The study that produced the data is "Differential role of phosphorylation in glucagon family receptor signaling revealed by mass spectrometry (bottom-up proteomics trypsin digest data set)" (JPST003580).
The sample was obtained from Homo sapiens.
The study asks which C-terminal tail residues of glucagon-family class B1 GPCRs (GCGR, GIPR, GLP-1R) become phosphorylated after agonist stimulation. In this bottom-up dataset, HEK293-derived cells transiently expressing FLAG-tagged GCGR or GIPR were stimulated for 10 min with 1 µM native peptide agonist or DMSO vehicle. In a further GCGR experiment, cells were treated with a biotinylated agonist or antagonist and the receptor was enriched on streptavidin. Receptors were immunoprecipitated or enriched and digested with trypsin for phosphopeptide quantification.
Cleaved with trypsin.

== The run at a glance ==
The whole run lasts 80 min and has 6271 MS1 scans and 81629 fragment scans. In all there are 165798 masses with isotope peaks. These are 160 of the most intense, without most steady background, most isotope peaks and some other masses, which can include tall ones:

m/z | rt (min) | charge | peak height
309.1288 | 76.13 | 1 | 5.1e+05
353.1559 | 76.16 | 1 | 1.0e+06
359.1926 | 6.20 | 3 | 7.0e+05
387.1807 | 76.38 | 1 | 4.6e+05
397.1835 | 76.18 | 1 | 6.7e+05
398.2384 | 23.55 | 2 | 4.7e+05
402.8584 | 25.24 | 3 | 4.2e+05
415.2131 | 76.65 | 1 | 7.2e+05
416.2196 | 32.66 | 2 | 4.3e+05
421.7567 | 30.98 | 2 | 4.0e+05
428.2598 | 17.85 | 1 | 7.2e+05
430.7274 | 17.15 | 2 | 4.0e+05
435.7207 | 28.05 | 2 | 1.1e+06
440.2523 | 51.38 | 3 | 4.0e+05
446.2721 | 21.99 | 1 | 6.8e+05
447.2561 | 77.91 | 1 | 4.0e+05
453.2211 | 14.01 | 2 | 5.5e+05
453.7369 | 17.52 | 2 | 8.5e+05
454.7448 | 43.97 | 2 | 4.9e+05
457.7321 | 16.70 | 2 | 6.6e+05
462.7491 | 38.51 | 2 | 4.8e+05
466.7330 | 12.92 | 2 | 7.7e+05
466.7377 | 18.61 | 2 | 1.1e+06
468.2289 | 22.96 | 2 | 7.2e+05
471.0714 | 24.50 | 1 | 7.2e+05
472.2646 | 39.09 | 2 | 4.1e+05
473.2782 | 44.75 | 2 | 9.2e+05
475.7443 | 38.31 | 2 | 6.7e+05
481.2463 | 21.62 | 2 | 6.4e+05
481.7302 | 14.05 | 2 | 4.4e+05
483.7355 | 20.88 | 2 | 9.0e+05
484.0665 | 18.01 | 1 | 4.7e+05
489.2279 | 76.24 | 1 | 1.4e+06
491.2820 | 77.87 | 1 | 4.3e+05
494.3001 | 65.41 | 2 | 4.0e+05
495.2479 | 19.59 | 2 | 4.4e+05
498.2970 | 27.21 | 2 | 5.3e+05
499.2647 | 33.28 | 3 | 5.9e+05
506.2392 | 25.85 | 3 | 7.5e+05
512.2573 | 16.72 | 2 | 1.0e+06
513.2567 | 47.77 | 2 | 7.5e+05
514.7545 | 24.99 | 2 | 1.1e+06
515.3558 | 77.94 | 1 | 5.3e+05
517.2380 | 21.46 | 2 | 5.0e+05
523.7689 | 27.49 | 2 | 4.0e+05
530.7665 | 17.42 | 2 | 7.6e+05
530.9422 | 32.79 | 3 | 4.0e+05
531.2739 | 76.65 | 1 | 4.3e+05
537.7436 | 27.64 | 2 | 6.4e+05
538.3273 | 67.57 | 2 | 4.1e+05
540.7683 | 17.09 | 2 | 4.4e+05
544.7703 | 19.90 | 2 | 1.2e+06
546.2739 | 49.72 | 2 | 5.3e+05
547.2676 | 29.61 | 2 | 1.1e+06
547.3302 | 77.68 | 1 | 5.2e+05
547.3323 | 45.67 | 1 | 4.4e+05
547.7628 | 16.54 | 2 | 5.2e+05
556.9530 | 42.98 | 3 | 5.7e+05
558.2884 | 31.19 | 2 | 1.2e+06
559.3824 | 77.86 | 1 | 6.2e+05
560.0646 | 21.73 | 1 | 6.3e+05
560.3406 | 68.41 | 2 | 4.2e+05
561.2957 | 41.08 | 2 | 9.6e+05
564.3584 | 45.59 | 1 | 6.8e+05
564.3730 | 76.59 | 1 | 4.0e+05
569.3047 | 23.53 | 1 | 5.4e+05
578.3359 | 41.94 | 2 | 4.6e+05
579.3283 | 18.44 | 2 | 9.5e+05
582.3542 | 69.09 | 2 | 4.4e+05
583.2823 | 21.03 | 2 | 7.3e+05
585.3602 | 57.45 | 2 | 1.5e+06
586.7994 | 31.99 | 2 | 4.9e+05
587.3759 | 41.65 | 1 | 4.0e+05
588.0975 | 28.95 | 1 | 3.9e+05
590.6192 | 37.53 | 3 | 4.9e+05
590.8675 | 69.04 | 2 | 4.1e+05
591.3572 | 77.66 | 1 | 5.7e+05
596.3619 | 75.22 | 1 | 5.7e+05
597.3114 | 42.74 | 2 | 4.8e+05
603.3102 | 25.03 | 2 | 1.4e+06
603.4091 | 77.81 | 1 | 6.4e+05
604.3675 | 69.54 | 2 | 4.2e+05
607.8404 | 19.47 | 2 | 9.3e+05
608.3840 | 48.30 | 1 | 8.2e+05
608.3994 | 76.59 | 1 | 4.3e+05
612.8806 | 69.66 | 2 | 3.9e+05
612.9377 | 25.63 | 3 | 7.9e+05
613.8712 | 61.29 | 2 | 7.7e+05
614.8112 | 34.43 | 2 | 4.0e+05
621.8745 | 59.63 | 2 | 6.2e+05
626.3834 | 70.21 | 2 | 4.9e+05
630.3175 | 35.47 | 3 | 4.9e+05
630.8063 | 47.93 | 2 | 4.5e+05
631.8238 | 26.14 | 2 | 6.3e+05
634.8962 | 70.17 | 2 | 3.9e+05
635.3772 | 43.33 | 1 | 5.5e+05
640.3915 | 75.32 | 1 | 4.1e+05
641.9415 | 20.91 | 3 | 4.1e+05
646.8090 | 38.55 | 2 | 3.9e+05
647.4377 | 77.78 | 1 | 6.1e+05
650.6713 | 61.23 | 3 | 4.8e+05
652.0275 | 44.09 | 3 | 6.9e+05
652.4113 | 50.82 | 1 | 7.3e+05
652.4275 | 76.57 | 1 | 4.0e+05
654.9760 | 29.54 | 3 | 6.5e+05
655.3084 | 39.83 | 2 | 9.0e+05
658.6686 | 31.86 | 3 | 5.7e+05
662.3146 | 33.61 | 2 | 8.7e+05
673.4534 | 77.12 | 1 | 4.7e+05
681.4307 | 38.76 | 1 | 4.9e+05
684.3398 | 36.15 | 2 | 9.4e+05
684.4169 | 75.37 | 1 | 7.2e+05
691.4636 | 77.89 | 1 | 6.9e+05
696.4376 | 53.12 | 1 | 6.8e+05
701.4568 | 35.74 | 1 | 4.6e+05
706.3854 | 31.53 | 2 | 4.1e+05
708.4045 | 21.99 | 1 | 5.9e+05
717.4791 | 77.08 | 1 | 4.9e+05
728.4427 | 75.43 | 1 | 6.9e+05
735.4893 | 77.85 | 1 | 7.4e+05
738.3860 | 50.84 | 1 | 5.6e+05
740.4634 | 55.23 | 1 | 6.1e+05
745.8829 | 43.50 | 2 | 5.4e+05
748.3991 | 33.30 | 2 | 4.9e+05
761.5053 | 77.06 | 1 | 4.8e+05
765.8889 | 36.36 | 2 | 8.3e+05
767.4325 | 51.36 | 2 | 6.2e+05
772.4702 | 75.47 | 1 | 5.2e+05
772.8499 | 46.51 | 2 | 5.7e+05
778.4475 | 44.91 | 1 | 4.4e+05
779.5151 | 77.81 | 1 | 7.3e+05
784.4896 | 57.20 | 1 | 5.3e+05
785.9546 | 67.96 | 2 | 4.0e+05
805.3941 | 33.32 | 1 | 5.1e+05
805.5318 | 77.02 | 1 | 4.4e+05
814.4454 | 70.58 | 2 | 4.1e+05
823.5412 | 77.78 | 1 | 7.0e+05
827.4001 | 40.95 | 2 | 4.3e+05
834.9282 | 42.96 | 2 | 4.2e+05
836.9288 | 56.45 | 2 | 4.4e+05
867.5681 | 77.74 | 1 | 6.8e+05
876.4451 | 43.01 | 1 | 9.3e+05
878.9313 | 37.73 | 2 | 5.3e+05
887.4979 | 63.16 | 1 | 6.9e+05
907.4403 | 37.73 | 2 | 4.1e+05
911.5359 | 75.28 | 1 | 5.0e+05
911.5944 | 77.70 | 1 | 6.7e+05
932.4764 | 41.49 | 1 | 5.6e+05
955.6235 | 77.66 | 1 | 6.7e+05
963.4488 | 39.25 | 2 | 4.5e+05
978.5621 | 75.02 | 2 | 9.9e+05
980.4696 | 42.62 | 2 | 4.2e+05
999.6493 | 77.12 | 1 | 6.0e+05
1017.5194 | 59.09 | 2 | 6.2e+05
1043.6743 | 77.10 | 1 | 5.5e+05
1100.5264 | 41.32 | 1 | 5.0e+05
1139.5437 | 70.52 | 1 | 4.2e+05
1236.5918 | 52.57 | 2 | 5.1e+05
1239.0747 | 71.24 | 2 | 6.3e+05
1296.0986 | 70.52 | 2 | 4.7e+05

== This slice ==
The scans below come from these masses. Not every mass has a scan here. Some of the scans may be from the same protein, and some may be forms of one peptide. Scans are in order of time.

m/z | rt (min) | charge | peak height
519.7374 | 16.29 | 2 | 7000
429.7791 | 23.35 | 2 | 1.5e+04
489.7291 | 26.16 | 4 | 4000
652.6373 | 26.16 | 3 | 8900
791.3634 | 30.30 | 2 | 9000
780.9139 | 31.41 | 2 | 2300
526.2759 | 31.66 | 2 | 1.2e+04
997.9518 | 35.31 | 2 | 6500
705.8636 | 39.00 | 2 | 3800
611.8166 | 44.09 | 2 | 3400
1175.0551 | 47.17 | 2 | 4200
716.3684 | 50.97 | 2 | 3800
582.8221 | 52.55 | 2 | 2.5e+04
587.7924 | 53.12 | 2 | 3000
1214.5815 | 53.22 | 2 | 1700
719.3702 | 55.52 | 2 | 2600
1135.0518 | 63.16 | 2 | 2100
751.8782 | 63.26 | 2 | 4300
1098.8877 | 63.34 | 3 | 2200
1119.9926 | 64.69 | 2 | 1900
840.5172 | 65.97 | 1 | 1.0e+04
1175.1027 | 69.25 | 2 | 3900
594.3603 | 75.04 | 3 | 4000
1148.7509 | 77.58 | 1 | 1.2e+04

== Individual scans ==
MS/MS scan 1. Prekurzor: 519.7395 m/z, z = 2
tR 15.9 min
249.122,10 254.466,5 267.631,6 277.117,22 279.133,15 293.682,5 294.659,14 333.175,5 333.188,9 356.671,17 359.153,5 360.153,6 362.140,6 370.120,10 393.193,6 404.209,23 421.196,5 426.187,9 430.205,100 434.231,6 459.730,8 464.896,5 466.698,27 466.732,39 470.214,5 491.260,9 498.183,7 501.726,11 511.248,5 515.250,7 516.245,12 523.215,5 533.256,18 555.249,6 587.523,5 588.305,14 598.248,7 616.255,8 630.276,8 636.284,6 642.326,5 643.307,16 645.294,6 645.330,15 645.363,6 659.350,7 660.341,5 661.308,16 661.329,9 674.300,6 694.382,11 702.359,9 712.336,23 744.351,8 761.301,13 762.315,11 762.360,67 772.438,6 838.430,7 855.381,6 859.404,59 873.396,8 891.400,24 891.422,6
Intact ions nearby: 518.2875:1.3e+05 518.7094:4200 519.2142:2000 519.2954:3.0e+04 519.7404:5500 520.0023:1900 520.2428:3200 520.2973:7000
Leading candidate: FETQEAADK
Reliability: confident, 99%
Source protein: Polyadenylate-binding protein 4 (PABPC4, Q13310)
Peaks accounted for: 333.175 [y3] | 404.209 [y4] | 533.256 [y5] | 661.308 [y6] | 762.360 [y7] | 891.400 [y8] | 277.117 [b2] | 515.250 [y5-18] | 643.307 [y6-18] | 744.351 [y7-18] | 873.396 [y8-18] | 360.153 [b3-18] | 249.122 [a2] | 359.153 [ETQ internal]

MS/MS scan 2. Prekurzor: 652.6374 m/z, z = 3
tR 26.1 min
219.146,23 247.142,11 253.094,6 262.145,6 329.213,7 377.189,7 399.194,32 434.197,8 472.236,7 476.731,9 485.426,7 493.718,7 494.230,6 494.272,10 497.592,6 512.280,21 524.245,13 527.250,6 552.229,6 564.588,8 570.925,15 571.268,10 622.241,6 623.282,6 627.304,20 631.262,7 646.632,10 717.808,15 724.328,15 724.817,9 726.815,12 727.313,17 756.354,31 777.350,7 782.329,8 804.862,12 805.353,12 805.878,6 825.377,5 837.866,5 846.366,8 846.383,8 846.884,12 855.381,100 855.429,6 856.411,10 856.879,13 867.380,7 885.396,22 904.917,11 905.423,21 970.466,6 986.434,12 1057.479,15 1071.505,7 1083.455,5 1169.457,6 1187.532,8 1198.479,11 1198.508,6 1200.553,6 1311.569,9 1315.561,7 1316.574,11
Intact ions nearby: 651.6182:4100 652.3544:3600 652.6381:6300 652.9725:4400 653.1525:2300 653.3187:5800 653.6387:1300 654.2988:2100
Leading candidate: FVTGVHEEATEEDIHDK
Reliability: confident, 99%
Source protein: RNA-binding protein 8A (RBM8A, Q9Y5S9)
Peaks accounted for: 399.194 [y3] | 512.280 [y4] | 627.304 [y5] | 756.354 [y6] | 885.396 [y7] | 986.434 [y8] | 493.718 [y8(2+)] | 1057.479 [y9] | 1315.561 [y11] | 726.815 [y12(2+)] | 804.862 [y14(2+)] | 855.381 [y15(2+)] | 904.917 [y16(2+)] | 247.142 [b2] | 970.466 [b9] | 1071.505 [b10] | 1200.553 [b11] | 494.272 [y4-18] | 867.380 [y7-18] | 434.197 [y7-18(2+)] | 717.808 [y12-18(2+)] | 846.383 [y15-18(2+)] | 846.884 [y15-17(2+)] | 476.731 [b9-18(2+)] | 527.250 [b10-18(2+)] | 1311.569 [b12-18] | 219.146 [a2] | 646.632 [precursor-18(3+)] | 253.094 [HD internal] | 727.313 [y12(2+) isotope] | 905.423 [y16(2+) isotope] | 1316.574 [y11 isotope]

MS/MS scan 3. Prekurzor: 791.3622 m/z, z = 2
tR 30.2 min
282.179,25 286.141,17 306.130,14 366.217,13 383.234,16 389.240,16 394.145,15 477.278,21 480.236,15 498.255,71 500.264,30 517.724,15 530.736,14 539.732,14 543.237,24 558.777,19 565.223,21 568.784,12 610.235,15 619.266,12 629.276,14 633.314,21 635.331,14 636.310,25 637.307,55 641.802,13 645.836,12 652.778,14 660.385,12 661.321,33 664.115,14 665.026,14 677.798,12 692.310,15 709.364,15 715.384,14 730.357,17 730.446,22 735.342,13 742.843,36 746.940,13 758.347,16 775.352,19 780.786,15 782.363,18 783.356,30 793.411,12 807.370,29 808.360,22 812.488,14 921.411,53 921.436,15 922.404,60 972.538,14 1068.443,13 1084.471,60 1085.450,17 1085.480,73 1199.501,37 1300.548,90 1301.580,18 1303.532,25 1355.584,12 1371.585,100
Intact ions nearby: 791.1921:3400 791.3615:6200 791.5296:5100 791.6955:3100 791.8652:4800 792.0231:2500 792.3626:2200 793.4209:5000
Leading candidate: PLATDYNGNC[Carbamidomethyl]SLEK
Reliability: confident, 99%
Source protein: NADH dehydrogenase [ubiquinone] 1 alpha subcomplex subunit 10, mitochondrial (NDUFA10, O95299)
Peaks accounted for: 389.240 [y3] | 636.310 [y5] | 807.370 [y7] | 921.411 [y8] | 1084.471 [y9] | 1199.501 [y10] | 1300.548 [y11] | 1371.585 [y12] | 742.843 [y13(2+)] | 282.179 [b3] | 383.234 [b4] | 498.255 [b5] | 661.321 [b6] | 775.352 [b7] | 619.266 [y5-17] | 758.347 [b7-17] | 782.363 [precursor-18(2+)] | 1085.480 [y9 isotope]

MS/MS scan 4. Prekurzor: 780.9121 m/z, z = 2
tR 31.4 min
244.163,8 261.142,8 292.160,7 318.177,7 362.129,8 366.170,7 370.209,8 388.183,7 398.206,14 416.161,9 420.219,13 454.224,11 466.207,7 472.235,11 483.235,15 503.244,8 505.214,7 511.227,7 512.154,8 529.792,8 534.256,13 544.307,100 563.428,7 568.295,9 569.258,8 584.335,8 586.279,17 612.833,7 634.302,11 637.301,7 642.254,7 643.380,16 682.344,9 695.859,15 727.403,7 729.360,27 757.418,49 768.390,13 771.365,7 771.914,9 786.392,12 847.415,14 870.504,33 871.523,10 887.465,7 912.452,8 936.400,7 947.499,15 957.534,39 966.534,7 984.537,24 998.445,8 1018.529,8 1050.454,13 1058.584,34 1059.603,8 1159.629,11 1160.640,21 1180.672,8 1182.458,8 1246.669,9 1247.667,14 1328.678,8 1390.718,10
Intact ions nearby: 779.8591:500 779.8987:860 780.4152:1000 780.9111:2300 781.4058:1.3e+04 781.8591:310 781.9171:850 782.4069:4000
Leading candidate: AVGSSTTSINVPAAASK
Reliability: confident, 99%
Source protein: Gamma-tubulin complex component 2 (TUBGCP2, Q9BSJ2)
Peaks accounted for: 544.307 [y6] | 643.380 [y7] | 757.418 [y8] | 870.504 [y9] | 957.534 [y10] | 1058.584 [y11] | 529.792 [y11(2+)] | 1159.629 [y12] | 1246.669 [y13] | 1390.718 [y15] | 695.859 [y15(2+)] | 503.244 [b6] | 370.209 [y8-18(2+)] | 586.279 [b7-18] | 786.392 [b9-18] | 771.914 [precursor-18(2+)] | 1247.667 [y13 isotope]

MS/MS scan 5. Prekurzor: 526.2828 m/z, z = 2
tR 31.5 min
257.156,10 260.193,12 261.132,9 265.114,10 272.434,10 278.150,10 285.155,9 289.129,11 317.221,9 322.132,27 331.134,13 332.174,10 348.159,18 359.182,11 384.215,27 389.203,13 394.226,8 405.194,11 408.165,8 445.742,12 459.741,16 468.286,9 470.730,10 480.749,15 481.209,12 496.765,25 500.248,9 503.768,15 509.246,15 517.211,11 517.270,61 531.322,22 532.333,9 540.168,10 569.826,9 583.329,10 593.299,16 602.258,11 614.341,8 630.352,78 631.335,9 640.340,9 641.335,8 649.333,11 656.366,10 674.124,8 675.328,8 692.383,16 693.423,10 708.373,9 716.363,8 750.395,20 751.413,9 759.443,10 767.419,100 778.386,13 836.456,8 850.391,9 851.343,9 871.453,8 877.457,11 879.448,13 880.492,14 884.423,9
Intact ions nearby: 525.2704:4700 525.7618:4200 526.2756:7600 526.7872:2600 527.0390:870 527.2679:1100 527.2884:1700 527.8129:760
Leading candidate: [Carbamidomethyl]-NIHLNLDR
Reliability: fairly confident, 85%
Source protein: RNA-binding protein 8A (RBM8A, Q9Y5S9)
Peaks accounted for: 517.270 [y4] | 630.352 [y5] | 767.419 [y6] | 384.215 [y6(2+)] | 880.492 [y7] | 285.155 [b2] | 649.333 [b5] | 877.457 [b7] | 500.248 [y4-17] | 750.395 [y6-17] | 405.194 [b3-17] | 631.335 [b5-18] | 257.156 [a2] | 394.226 [a3]

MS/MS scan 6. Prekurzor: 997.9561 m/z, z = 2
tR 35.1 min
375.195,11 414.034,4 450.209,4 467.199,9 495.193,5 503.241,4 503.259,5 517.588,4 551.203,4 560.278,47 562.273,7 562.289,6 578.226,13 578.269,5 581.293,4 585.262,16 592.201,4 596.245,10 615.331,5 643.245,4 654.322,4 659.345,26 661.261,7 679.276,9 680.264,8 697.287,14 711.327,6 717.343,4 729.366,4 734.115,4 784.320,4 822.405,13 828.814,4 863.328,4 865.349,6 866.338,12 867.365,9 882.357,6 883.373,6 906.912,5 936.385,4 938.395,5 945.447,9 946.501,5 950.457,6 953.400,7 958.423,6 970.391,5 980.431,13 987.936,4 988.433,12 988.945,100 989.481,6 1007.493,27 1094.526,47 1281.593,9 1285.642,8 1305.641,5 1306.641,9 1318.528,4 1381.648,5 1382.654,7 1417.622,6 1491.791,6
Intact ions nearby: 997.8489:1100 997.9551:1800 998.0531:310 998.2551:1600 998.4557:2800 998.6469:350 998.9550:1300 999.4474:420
Leading candidate: unassigned

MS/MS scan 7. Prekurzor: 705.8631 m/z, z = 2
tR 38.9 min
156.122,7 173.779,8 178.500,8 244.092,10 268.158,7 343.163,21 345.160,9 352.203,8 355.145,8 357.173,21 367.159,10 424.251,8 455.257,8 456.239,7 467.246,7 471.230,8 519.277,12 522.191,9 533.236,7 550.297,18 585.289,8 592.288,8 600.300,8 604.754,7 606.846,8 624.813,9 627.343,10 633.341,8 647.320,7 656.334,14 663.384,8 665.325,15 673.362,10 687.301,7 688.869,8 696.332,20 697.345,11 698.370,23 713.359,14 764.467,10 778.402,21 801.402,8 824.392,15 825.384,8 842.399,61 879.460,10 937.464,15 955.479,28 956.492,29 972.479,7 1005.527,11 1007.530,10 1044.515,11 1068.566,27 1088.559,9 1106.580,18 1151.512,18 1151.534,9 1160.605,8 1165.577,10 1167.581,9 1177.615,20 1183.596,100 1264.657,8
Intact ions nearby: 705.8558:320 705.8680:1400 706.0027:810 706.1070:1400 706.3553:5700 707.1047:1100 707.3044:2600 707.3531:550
Leading candidate: VQDLIEGHLTASQ
Reliability: confident, 99%
Source protein: Gem-associated protein 6 (GEMIN6, Q8WXD5)
Peaks accounted for: 519.277 [y5] | 656.334 [y6] | 713.359 [y7] | 842.399 [y8] | 955.479 [y9] | 1068.566 [y10] | 1183.596 [y11] | 343.163 [b3] | 456.239 [b4] | 698.370 [b6] | 1005.527 [b9] | 1106.580 [b10] | 1177.615 [b11] | 1264.657 [b12] | 696.332 [y7-17] | 824.392 [y8-18] | 825.384 [y8-17] | 937.464 [y9-18] | 1165.577 [y11-18] | 647.320 [y12-18(2+)] | 1088.559 [b10-18] | 1160.605 [b11-17] | 697.345 [precursor-17(2+)] | 244.092 [QD internal] | 357.173 [QDL internal]

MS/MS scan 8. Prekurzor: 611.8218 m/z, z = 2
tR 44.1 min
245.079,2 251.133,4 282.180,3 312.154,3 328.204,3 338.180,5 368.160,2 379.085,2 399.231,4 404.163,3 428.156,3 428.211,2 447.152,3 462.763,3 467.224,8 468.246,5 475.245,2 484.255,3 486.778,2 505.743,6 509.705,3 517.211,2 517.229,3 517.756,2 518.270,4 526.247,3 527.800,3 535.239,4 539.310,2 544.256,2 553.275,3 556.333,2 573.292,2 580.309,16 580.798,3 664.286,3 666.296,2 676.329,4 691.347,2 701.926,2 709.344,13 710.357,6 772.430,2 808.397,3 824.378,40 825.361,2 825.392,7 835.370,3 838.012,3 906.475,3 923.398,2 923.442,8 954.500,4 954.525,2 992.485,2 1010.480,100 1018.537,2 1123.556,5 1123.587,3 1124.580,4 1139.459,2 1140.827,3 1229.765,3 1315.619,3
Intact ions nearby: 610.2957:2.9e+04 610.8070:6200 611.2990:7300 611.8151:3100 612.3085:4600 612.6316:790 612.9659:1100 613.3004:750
Leading candidate: VISVDELEYR
Reliability: confident, 99%
Source protein: Eukaryotic translation initiation factor 4E transporter (EIF4ENIF1, Q9NRA8)
Peaks accounted for: 338.180 [y2] | 467.224 [y3] | 580.309 [y4] | 709.344 [y5] | 824.378 [y6] | 923.442 [y7] | 1010.480 [y8] | 505.743 [y8(2+)] | 1123.556 [y9] | 691.347 [y5-18] | 992.485 [y8-18] | 553.275 [y9-18(2+)] | 282.180 [b3-18] | 245.079 [DE internal] | 535.239 [ELEY internal]

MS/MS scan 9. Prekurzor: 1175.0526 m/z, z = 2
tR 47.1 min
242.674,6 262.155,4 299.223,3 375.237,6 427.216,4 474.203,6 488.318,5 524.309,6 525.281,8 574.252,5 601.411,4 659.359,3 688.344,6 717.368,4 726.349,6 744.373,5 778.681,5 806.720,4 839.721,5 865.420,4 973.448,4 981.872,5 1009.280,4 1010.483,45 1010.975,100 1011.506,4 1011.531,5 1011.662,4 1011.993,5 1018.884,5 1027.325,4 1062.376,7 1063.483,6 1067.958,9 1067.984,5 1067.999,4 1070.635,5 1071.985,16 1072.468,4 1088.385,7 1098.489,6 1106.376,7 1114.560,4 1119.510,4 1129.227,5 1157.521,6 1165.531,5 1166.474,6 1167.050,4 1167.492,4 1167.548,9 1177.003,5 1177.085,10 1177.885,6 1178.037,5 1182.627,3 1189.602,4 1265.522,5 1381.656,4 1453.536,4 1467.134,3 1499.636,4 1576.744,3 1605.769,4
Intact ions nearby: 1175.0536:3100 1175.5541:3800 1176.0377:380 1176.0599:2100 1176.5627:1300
Leading candidate: TIDPPYGPENC[Carbamidomethyl]SSSNEIILSR
Reliability: fairly confident, 90%
Source protein: Gem-associated protein 6 (GEMIN6, Q8WXD5)
Peaks accounted for: 262.155 [y2] | 375.237 [y3] | 488.318 [y4] | 601.411 [y5] | 1605.769 [y14] | 1010.483 [y18(2+)] | 1067.984 [y19(2+)] | 427.216 [b4] | 744.373 [b7] | 726.349 [b7-18]

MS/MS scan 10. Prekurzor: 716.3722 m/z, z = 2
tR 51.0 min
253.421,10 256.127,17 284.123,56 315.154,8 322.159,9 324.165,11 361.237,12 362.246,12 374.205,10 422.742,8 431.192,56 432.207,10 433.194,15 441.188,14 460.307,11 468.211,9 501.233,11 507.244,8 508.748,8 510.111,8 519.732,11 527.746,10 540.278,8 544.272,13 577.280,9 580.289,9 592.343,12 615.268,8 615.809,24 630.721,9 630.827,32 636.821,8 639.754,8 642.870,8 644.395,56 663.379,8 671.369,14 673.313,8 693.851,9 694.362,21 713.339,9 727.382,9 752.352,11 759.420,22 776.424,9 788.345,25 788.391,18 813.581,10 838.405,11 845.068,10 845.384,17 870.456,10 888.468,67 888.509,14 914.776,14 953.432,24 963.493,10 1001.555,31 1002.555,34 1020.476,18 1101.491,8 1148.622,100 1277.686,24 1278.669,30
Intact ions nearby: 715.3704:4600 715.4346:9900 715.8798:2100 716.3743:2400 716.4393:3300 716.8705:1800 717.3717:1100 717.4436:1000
Leading candidate: unknown

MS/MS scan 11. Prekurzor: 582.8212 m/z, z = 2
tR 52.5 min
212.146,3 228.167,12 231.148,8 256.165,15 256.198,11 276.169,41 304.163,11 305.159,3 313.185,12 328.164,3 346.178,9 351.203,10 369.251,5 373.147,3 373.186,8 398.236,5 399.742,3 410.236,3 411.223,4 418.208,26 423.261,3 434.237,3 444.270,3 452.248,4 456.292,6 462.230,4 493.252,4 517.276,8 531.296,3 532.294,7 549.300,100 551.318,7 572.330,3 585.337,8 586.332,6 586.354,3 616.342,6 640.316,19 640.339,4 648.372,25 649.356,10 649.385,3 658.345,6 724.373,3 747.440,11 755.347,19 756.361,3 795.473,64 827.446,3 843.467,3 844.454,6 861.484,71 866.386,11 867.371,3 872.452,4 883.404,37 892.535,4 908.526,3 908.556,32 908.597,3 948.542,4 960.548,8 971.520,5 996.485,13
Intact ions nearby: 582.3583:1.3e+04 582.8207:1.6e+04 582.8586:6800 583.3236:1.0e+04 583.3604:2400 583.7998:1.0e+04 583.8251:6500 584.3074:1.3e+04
Leading candidate: [Carbamidomethyl]-FVNVVPTFGK
Reliability: fairly confident, 85%
Source protein: Ubiquitin-like FUBI-ribosomal protein eS30 fusion protein (FAU, P62861)
Peaks accounted for: 351.203 [y3] | 452.248 [y4] | 549.300 [y5] | 648.372 [y6] | 747.440 [y7] | 861.484 [y8] | 960.548 [y9] | 304.163 [b2] | 418.208 [b3] | 517.276 [b4] | 616.342 [b5] | 434.237 [y4-18] | 531.296 [y5-18] | 843.467 [y8-18] | 844.454 [y8-17] | 276.169 [a2] | 313.185 [VNV internal] | 328.164 [PTF-18 internal] | 346.178 [PTF internal] | 410.236 [NVVP internal]

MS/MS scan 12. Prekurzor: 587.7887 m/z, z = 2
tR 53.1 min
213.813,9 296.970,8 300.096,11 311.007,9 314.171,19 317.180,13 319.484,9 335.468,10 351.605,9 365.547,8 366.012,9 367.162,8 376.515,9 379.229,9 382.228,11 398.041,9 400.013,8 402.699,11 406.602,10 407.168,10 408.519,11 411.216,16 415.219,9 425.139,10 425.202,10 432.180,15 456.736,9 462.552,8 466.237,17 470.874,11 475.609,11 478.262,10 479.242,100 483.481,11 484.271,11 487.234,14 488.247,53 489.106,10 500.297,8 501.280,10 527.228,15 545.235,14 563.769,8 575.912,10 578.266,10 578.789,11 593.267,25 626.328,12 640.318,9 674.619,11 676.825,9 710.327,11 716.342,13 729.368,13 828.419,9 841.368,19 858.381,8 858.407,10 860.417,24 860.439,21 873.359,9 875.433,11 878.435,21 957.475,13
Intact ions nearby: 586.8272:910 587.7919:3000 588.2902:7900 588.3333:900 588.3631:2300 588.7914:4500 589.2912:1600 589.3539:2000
Leading candidate: LEAELGNMQGL
Reliability: doubtful, 35%
Source protein: Keratin, type II cytoskeletal 8 (KRT8, P05787) (or a close relative), if the peptide is right
Peaks accounted for: 317.180 [y3] | 314.171 [b3] | 858.407 [b8] | 545.235 [y5-17] | 425.202 [b4-18] | 710.327 [b7-17] | 841.368 [b8-17] | 578.789 [precursor-18(2+)]

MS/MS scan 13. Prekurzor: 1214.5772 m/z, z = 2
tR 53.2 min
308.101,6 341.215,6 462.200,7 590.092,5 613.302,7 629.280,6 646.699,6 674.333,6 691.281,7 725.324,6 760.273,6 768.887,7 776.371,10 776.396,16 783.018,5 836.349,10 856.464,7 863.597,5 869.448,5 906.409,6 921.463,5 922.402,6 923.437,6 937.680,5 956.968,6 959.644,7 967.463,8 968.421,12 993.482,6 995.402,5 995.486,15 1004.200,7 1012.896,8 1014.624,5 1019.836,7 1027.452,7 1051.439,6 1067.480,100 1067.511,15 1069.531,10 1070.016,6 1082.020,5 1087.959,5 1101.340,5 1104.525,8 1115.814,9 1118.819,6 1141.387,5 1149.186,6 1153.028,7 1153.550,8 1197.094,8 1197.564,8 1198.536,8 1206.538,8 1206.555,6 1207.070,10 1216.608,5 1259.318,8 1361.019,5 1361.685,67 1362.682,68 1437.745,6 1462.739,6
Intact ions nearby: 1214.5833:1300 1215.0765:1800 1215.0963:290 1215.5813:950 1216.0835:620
Leading candidate: [Carbamidomethyl]-YAFGQETNVPLNNFSADQVTR
Reliability: tentative, 40%
Source protein: NADH dehydrogenase [ubiquinone] 1 alpha subcomplex subunit 2 (NDUFA2, O43678), if the peptide is right
Peaks accounted for: 776.396 [y7] | 1361.685 [y12] | 995.486 [y18(2+)] | 1104.525 [y20(2+)] | 968.421 [b8] | 1067.480 [b9] | 836.349 [b7-18] | 462.200 [FGQE internal] | 1362.682 [y12 isotope]

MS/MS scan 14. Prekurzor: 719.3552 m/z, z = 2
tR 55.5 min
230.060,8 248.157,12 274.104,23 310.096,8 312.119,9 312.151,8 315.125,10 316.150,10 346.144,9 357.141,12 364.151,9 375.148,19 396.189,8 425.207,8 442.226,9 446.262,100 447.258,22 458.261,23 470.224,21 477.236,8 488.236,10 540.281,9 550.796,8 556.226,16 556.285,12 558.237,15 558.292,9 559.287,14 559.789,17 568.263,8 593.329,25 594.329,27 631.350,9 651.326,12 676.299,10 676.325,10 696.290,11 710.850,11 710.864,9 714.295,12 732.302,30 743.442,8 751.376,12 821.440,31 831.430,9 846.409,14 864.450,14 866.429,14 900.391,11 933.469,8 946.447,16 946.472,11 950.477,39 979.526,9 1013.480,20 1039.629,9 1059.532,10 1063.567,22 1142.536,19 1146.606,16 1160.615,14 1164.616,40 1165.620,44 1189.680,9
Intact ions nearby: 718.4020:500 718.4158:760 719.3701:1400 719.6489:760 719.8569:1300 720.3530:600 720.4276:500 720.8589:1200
Leading candidate: [Carbamidomethyl]-TDTLEDLFPTTK
Reliability: leaning, 65%
Competing matches: TD[Carbamidomethyl]TLEDLFPTTK [doubtful, 5%]
Localization is not certain.
Source protein: X-ray repair cross-complementing protein 5 (XRCC5, P13010), if the peptide is right
Peaks accounted for, taking the likeliest candidate: 248.157 [y2] | 446.262 [y4] | 593.329 [y5] | 821.440 [y7] | 950.477 [y8] | 1063.567 [y9] | 1164.616 [y10] | 274.104 [b2] | 375.148 [b3] | 488.236 [b4] | 732.302 [b6] | 1146.606 [y10-18] | 357.141 [b3-18] | 470.224 [b4-18] | 714.295 [b6-18] | 710.850 [precursor-17(2+)] | 1165.620 [y10 isotope]

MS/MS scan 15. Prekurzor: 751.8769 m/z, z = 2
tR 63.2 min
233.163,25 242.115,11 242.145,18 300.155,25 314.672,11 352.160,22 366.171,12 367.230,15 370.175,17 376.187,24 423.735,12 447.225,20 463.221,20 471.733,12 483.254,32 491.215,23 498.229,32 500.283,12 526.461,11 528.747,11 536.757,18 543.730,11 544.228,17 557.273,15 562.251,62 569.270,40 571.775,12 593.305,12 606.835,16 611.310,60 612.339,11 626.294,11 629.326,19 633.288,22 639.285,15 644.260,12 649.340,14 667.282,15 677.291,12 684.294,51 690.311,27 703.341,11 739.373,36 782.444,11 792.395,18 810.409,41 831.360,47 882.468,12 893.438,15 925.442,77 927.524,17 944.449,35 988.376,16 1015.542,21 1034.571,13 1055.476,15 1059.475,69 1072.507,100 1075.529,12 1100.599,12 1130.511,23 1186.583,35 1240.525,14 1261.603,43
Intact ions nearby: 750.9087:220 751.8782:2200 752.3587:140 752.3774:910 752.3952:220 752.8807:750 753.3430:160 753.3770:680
Leading candidate: IQPGSQQADFLDAL
Reliability: confident, 99%
Source protein: X-ray repair cross-complementing protein 5 (XRCC5, P13010)
Peaks accounted for: 1261.603 [y12] | 483.254 [b5] | 611.310 [b6] | 739.373 [b7] | 810.409 [b8] | 925.442 [b9] | 1072.507 [b10] | 300.155 [y3-18] | 593.305 [b6-18] | 792.395 [b8-18] | 1055.476 [b10-17] | 242.115 [PGS internal] | 370.175 [QPGS internal] | 376.187 [DFL internal] | 447.225 [ADFL internal] | 491.215 [DFLD internal] | 498.229 [PGSQQ internal] | 569.270 [PGSQQA internal]

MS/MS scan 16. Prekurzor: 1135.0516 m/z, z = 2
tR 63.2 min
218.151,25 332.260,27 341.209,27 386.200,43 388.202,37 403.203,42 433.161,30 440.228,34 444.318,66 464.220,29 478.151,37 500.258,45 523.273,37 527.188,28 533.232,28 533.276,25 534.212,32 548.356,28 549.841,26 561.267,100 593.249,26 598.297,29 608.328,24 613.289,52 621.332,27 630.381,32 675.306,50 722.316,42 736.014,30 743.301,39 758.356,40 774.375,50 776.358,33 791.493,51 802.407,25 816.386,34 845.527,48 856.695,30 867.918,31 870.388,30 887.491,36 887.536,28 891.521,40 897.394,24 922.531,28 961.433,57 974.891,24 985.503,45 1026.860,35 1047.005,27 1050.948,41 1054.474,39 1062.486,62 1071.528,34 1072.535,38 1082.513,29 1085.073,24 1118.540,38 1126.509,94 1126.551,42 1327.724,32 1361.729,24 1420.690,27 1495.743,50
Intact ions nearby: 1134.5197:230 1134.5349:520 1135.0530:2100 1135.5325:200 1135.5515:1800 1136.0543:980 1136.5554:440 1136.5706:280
Leading candidate: GAGDLFNVNDNSEYVETIIAK
Reliability: doubtful, 35%
Source protein: 26S proteasome non-ATPase regulatory subunit 1 (PSMD1, Q99460), if the peptide is right
Peaks accounted for: 218.151 [y2] | 444.318 [y4] | 1495.743 [y13] | 561.267 [b6] | 675.306 [b7] | 774.375 [b8] | 533.276 [a6] | 1126.551 [precursor-17(2+)]

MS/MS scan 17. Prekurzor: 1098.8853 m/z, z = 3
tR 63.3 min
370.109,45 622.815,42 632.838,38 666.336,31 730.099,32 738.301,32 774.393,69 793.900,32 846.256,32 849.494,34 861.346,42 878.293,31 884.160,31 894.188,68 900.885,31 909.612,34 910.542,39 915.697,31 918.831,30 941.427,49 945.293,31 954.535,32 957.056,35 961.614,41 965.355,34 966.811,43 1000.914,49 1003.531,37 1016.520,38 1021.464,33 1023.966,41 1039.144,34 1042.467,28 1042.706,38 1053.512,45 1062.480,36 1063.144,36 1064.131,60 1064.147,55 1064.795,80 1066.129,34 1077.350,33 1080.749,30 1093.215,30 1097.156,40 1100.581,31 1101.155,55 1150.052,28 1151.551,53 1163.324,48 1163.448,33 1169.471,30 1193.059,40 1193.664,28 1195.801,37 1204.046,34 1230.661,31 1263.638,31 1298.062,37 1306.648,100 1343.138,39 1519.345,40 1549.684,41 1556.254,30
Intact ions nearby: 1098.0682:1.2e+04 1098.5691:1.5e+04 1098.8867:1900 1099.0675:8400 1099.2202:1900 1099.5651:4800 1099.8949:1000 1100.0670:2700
Leading candidate: LAGLEQAILSPGQNSGNYFAPIPLEDHAENK selected as M+1
Reliability: doubtful, 20%
Competing matches: LAGLEQAILSPGQNSGNYFAPIPLEDHAEN[Deamidated]K [doubtful, 15%]; HQPAPVHYVSFQSEHSAFDRVPSKAAGSTR selected as M+1 [doubtful, 10%]
Source protein: Eukaryotic translation initiation factor 4E transporter (EIF4ENIF1, Q9NRA8), if the peptide is right
Peaks accounted for, taking the likeliest candidate: 1193.059 [y22(2+)] | 622.815 [y11-18(2+)] | 666.336 [b7-17]

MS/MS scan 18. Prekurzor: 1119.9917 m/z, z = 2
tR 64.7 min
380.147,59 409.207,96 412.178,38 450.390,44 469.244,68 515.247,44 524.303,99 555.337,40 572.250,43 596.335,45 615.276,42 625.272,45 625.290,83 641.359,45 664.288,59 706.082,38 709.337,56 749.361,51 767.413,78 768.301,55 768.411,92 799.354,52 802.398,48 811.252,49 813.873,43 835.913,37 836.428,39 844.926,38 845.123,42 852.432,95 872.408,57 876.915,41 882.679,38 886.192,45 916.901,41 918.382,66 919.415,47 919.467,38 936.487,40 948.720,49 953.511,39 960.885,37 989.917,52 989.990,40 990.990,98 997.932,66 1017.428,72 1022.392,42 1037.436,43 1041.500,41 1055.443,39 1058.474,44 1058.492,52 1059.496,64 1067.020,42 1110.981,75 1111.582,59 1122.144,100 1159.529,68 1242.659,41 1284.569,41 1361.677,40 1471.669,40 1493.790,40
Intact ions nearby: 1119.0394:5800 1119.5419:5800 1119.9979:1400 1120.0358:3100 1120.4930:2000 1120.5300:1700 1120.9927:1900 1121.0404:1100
Leading candidate: SIGHQWYWTYEYTDYGGL
Reliability: leaning, 75%
Source protein: Cytochrome c oxidase subunit 2 (MT-CO2, P00403), if the peptide is right
Peaks accounted for: 409.207 [y4] | 625.290 [y6] | 709.337 [b6] | 872.408 [b7] | 1058.492 [b8] | 1159.529 [b9] | 799.354 [b12-17(2+)] | 1017.428 [b16-17(2+)] | 1110.981 [precursor-18(2+)] | 1059.496 [b8 isotope]

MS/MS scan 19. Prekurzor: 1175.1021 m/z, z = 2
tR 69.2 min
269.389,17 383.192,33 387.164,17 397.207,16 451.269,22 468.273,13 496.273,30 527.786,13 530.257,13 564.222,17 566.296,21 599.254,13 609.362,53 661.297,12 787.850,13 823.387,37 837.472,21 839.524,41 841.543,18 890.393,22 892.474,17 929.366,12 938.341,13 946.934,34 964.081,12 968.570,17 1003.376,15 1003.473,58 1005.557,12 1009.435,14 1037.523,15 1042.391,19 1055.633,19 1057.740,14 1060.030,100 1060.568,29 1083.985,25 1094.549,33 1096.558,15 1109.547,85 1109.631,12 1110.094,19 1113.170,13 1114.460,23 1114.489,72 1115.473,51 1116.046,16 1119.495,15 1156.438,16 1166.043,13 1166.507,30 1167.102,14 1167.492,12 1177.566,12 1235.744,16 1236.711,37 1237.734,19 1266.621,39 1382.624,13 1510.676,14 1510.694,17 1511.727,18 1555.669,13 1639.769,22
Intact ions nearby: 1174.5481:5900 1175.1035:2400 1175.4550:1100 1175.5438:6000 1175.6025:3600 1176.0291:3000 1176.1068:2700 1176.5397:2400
Leading candidate: ITFHGEGDQEPGLEPGDIIIVL
Reliability: fairly confident, 90%
Source protein: DnaJ homolog subfamily A member 1 (DNAJA1, P31689)
Peaks accounted for: 839.524 [y8] | 968.570 [y9] | 1235.744 [y12] | 1114.489 [b10] | 1510.676 [b14] | 890.393 [b17(2+)] | 946.934 [b18(2+)] | 1003.473 [b19(2+)] | 1060.030 [b20(2+)] | 1109.547 [b21(2+)] | 383.192 [PGDI internal] | 397.207 [EPGL internal] | 496.273 [PGDII internal] | 609.362 [PGDIII internal]

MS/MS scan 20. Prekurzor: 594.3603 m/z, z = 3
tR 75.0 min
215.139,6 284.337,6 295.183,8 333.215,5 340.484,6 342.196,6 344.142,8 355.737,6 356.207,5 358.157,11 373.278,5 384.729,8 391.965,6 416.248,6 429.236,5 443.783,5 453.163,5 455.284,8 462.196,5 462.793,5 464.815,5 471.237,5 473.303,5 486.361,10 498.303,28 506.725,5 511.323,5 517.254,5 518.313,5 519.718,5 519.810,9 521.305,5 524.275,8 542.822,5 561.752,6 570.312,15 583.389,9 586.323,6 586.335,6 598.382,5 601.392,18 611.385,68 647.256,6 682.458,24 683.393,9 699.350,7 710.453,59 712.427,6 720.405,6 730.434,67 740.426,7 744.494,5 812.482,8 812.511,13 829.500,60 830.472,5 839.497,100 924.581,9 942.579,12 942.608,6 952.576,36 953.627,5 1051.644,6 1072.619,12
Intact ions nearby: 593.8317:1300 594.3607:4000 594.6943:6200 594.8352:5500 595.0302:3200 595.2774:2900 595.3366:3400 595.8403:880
Leading candidate: VRLELVELVEDLLLK
Reliability: confident, 99%
Source protein: TELO2-interacting protein 1 homolog (TTI1, O43156)
Peaks accounted for: 373.278 [y3] | 486.361 [y4] | 601.392 [y5] | 730.434 [y6] | 829.500 [y7] | 942.579 [y8] | 498.303 [b4] | 611.385 [b5] | 710.453 [b6] | 355.737 [b6(2+)] | 839.497 [b7] | 952.576 [b8] | 1051.644 [b9] | 583.389 [y5-18] | 712.427 [y6-18] | 812.482 [y7-17] | 924.581 [y8-18] | 462.793 [y8-18(2+)] | 682.458 [a6] | 344.142 [VED internal] | 358.157 [EDL internal] | 455.284 [LELV internal]

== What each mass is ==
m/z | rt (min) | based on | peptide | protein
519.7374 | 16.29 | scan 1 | FETQEAADK | PABPC4
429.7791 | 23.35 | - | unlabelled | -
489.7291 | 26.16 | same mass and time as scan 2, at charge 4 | FVTGVHEEATEEDIHDK | RBM8A
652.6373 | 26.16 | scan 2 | FVTGVHEEATEEDIHDK | RBM8A
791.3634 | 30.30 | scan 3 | PLATDYNGNC[Carbamidomethyl]SLEK | NDUFA10
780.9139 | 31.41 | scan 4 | AVGSSTTSINVPAAASK | TUBGCP2
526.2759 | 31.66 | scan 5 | [Carbamidomethyl]-NIHLNLDR | RBM8A
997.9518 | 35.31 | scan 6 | unlabelled | -
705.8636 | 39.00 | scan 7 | VQDLIEGHLTASQ | GEMIN6
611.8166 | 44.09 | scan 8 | VISVDELEYR | EIF4ENIF1
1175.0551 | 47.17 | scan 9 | TIDPPYGPENC[Carbamidomethyl]SSSNEIILSR | GEMIN6
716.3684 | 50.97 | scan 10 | unlabelled | -
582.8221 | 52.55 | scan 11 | [Carbamidomethyl]-FVNVVPTFGK | FAU
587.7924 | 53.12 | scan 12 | LEAELGNMQGL (only a guess) | KRT8 (or a close relative), if the peptide is right
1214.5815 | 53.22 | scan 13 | [Carbamidomethyl]-YAFGQETNVPLNNFSADQVTR (only a guess) | NDUFA2, if the peptide is right
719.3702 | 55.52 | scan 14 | [Carbamidomethyl]-TDTLEDLFPTTK (uncertain) | XRCC5, if the peptide is right
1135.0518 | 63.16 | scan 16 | GAGDLFNVNDNSEYVETIIAK (only a guess) | PSMD1, if the peptide is right
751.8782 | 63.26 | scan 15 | IQPGSQQADFLDAL | XRCC5
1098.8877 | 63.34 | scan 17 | LAGLEQAILSPGQNSGNYFAPIPLEDHAENK selected as M+1 (only a guess) | EIF4ENIF1, if the peptide is right
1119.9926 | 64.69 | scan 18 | SIGHQWYWTYEYTDYGGL (uncertain) | MT-CO2, if the peptide is right
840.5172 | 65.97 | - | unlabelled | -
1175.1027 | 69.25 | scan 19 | ITFHGEGDQEPGLEPGDIIIVL | DNAJA1
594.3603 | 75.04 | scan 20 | VRLELVELVEDLLLK | TTI1
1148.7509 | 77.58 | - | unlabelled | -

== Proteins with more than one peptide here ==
- Scans 2 and 5: 2 peptides of RNA-binding protein 8A (RBM8A, Q9Y5S9). These scans cover residues 76-92 and 101-108 of its 174 residues.
- Scans 7 and 9: 2 peptides of Gem-associated protein 6 (GEMIN6, Q8WXD5). These scans cover residues 134-167 of its 167 residues.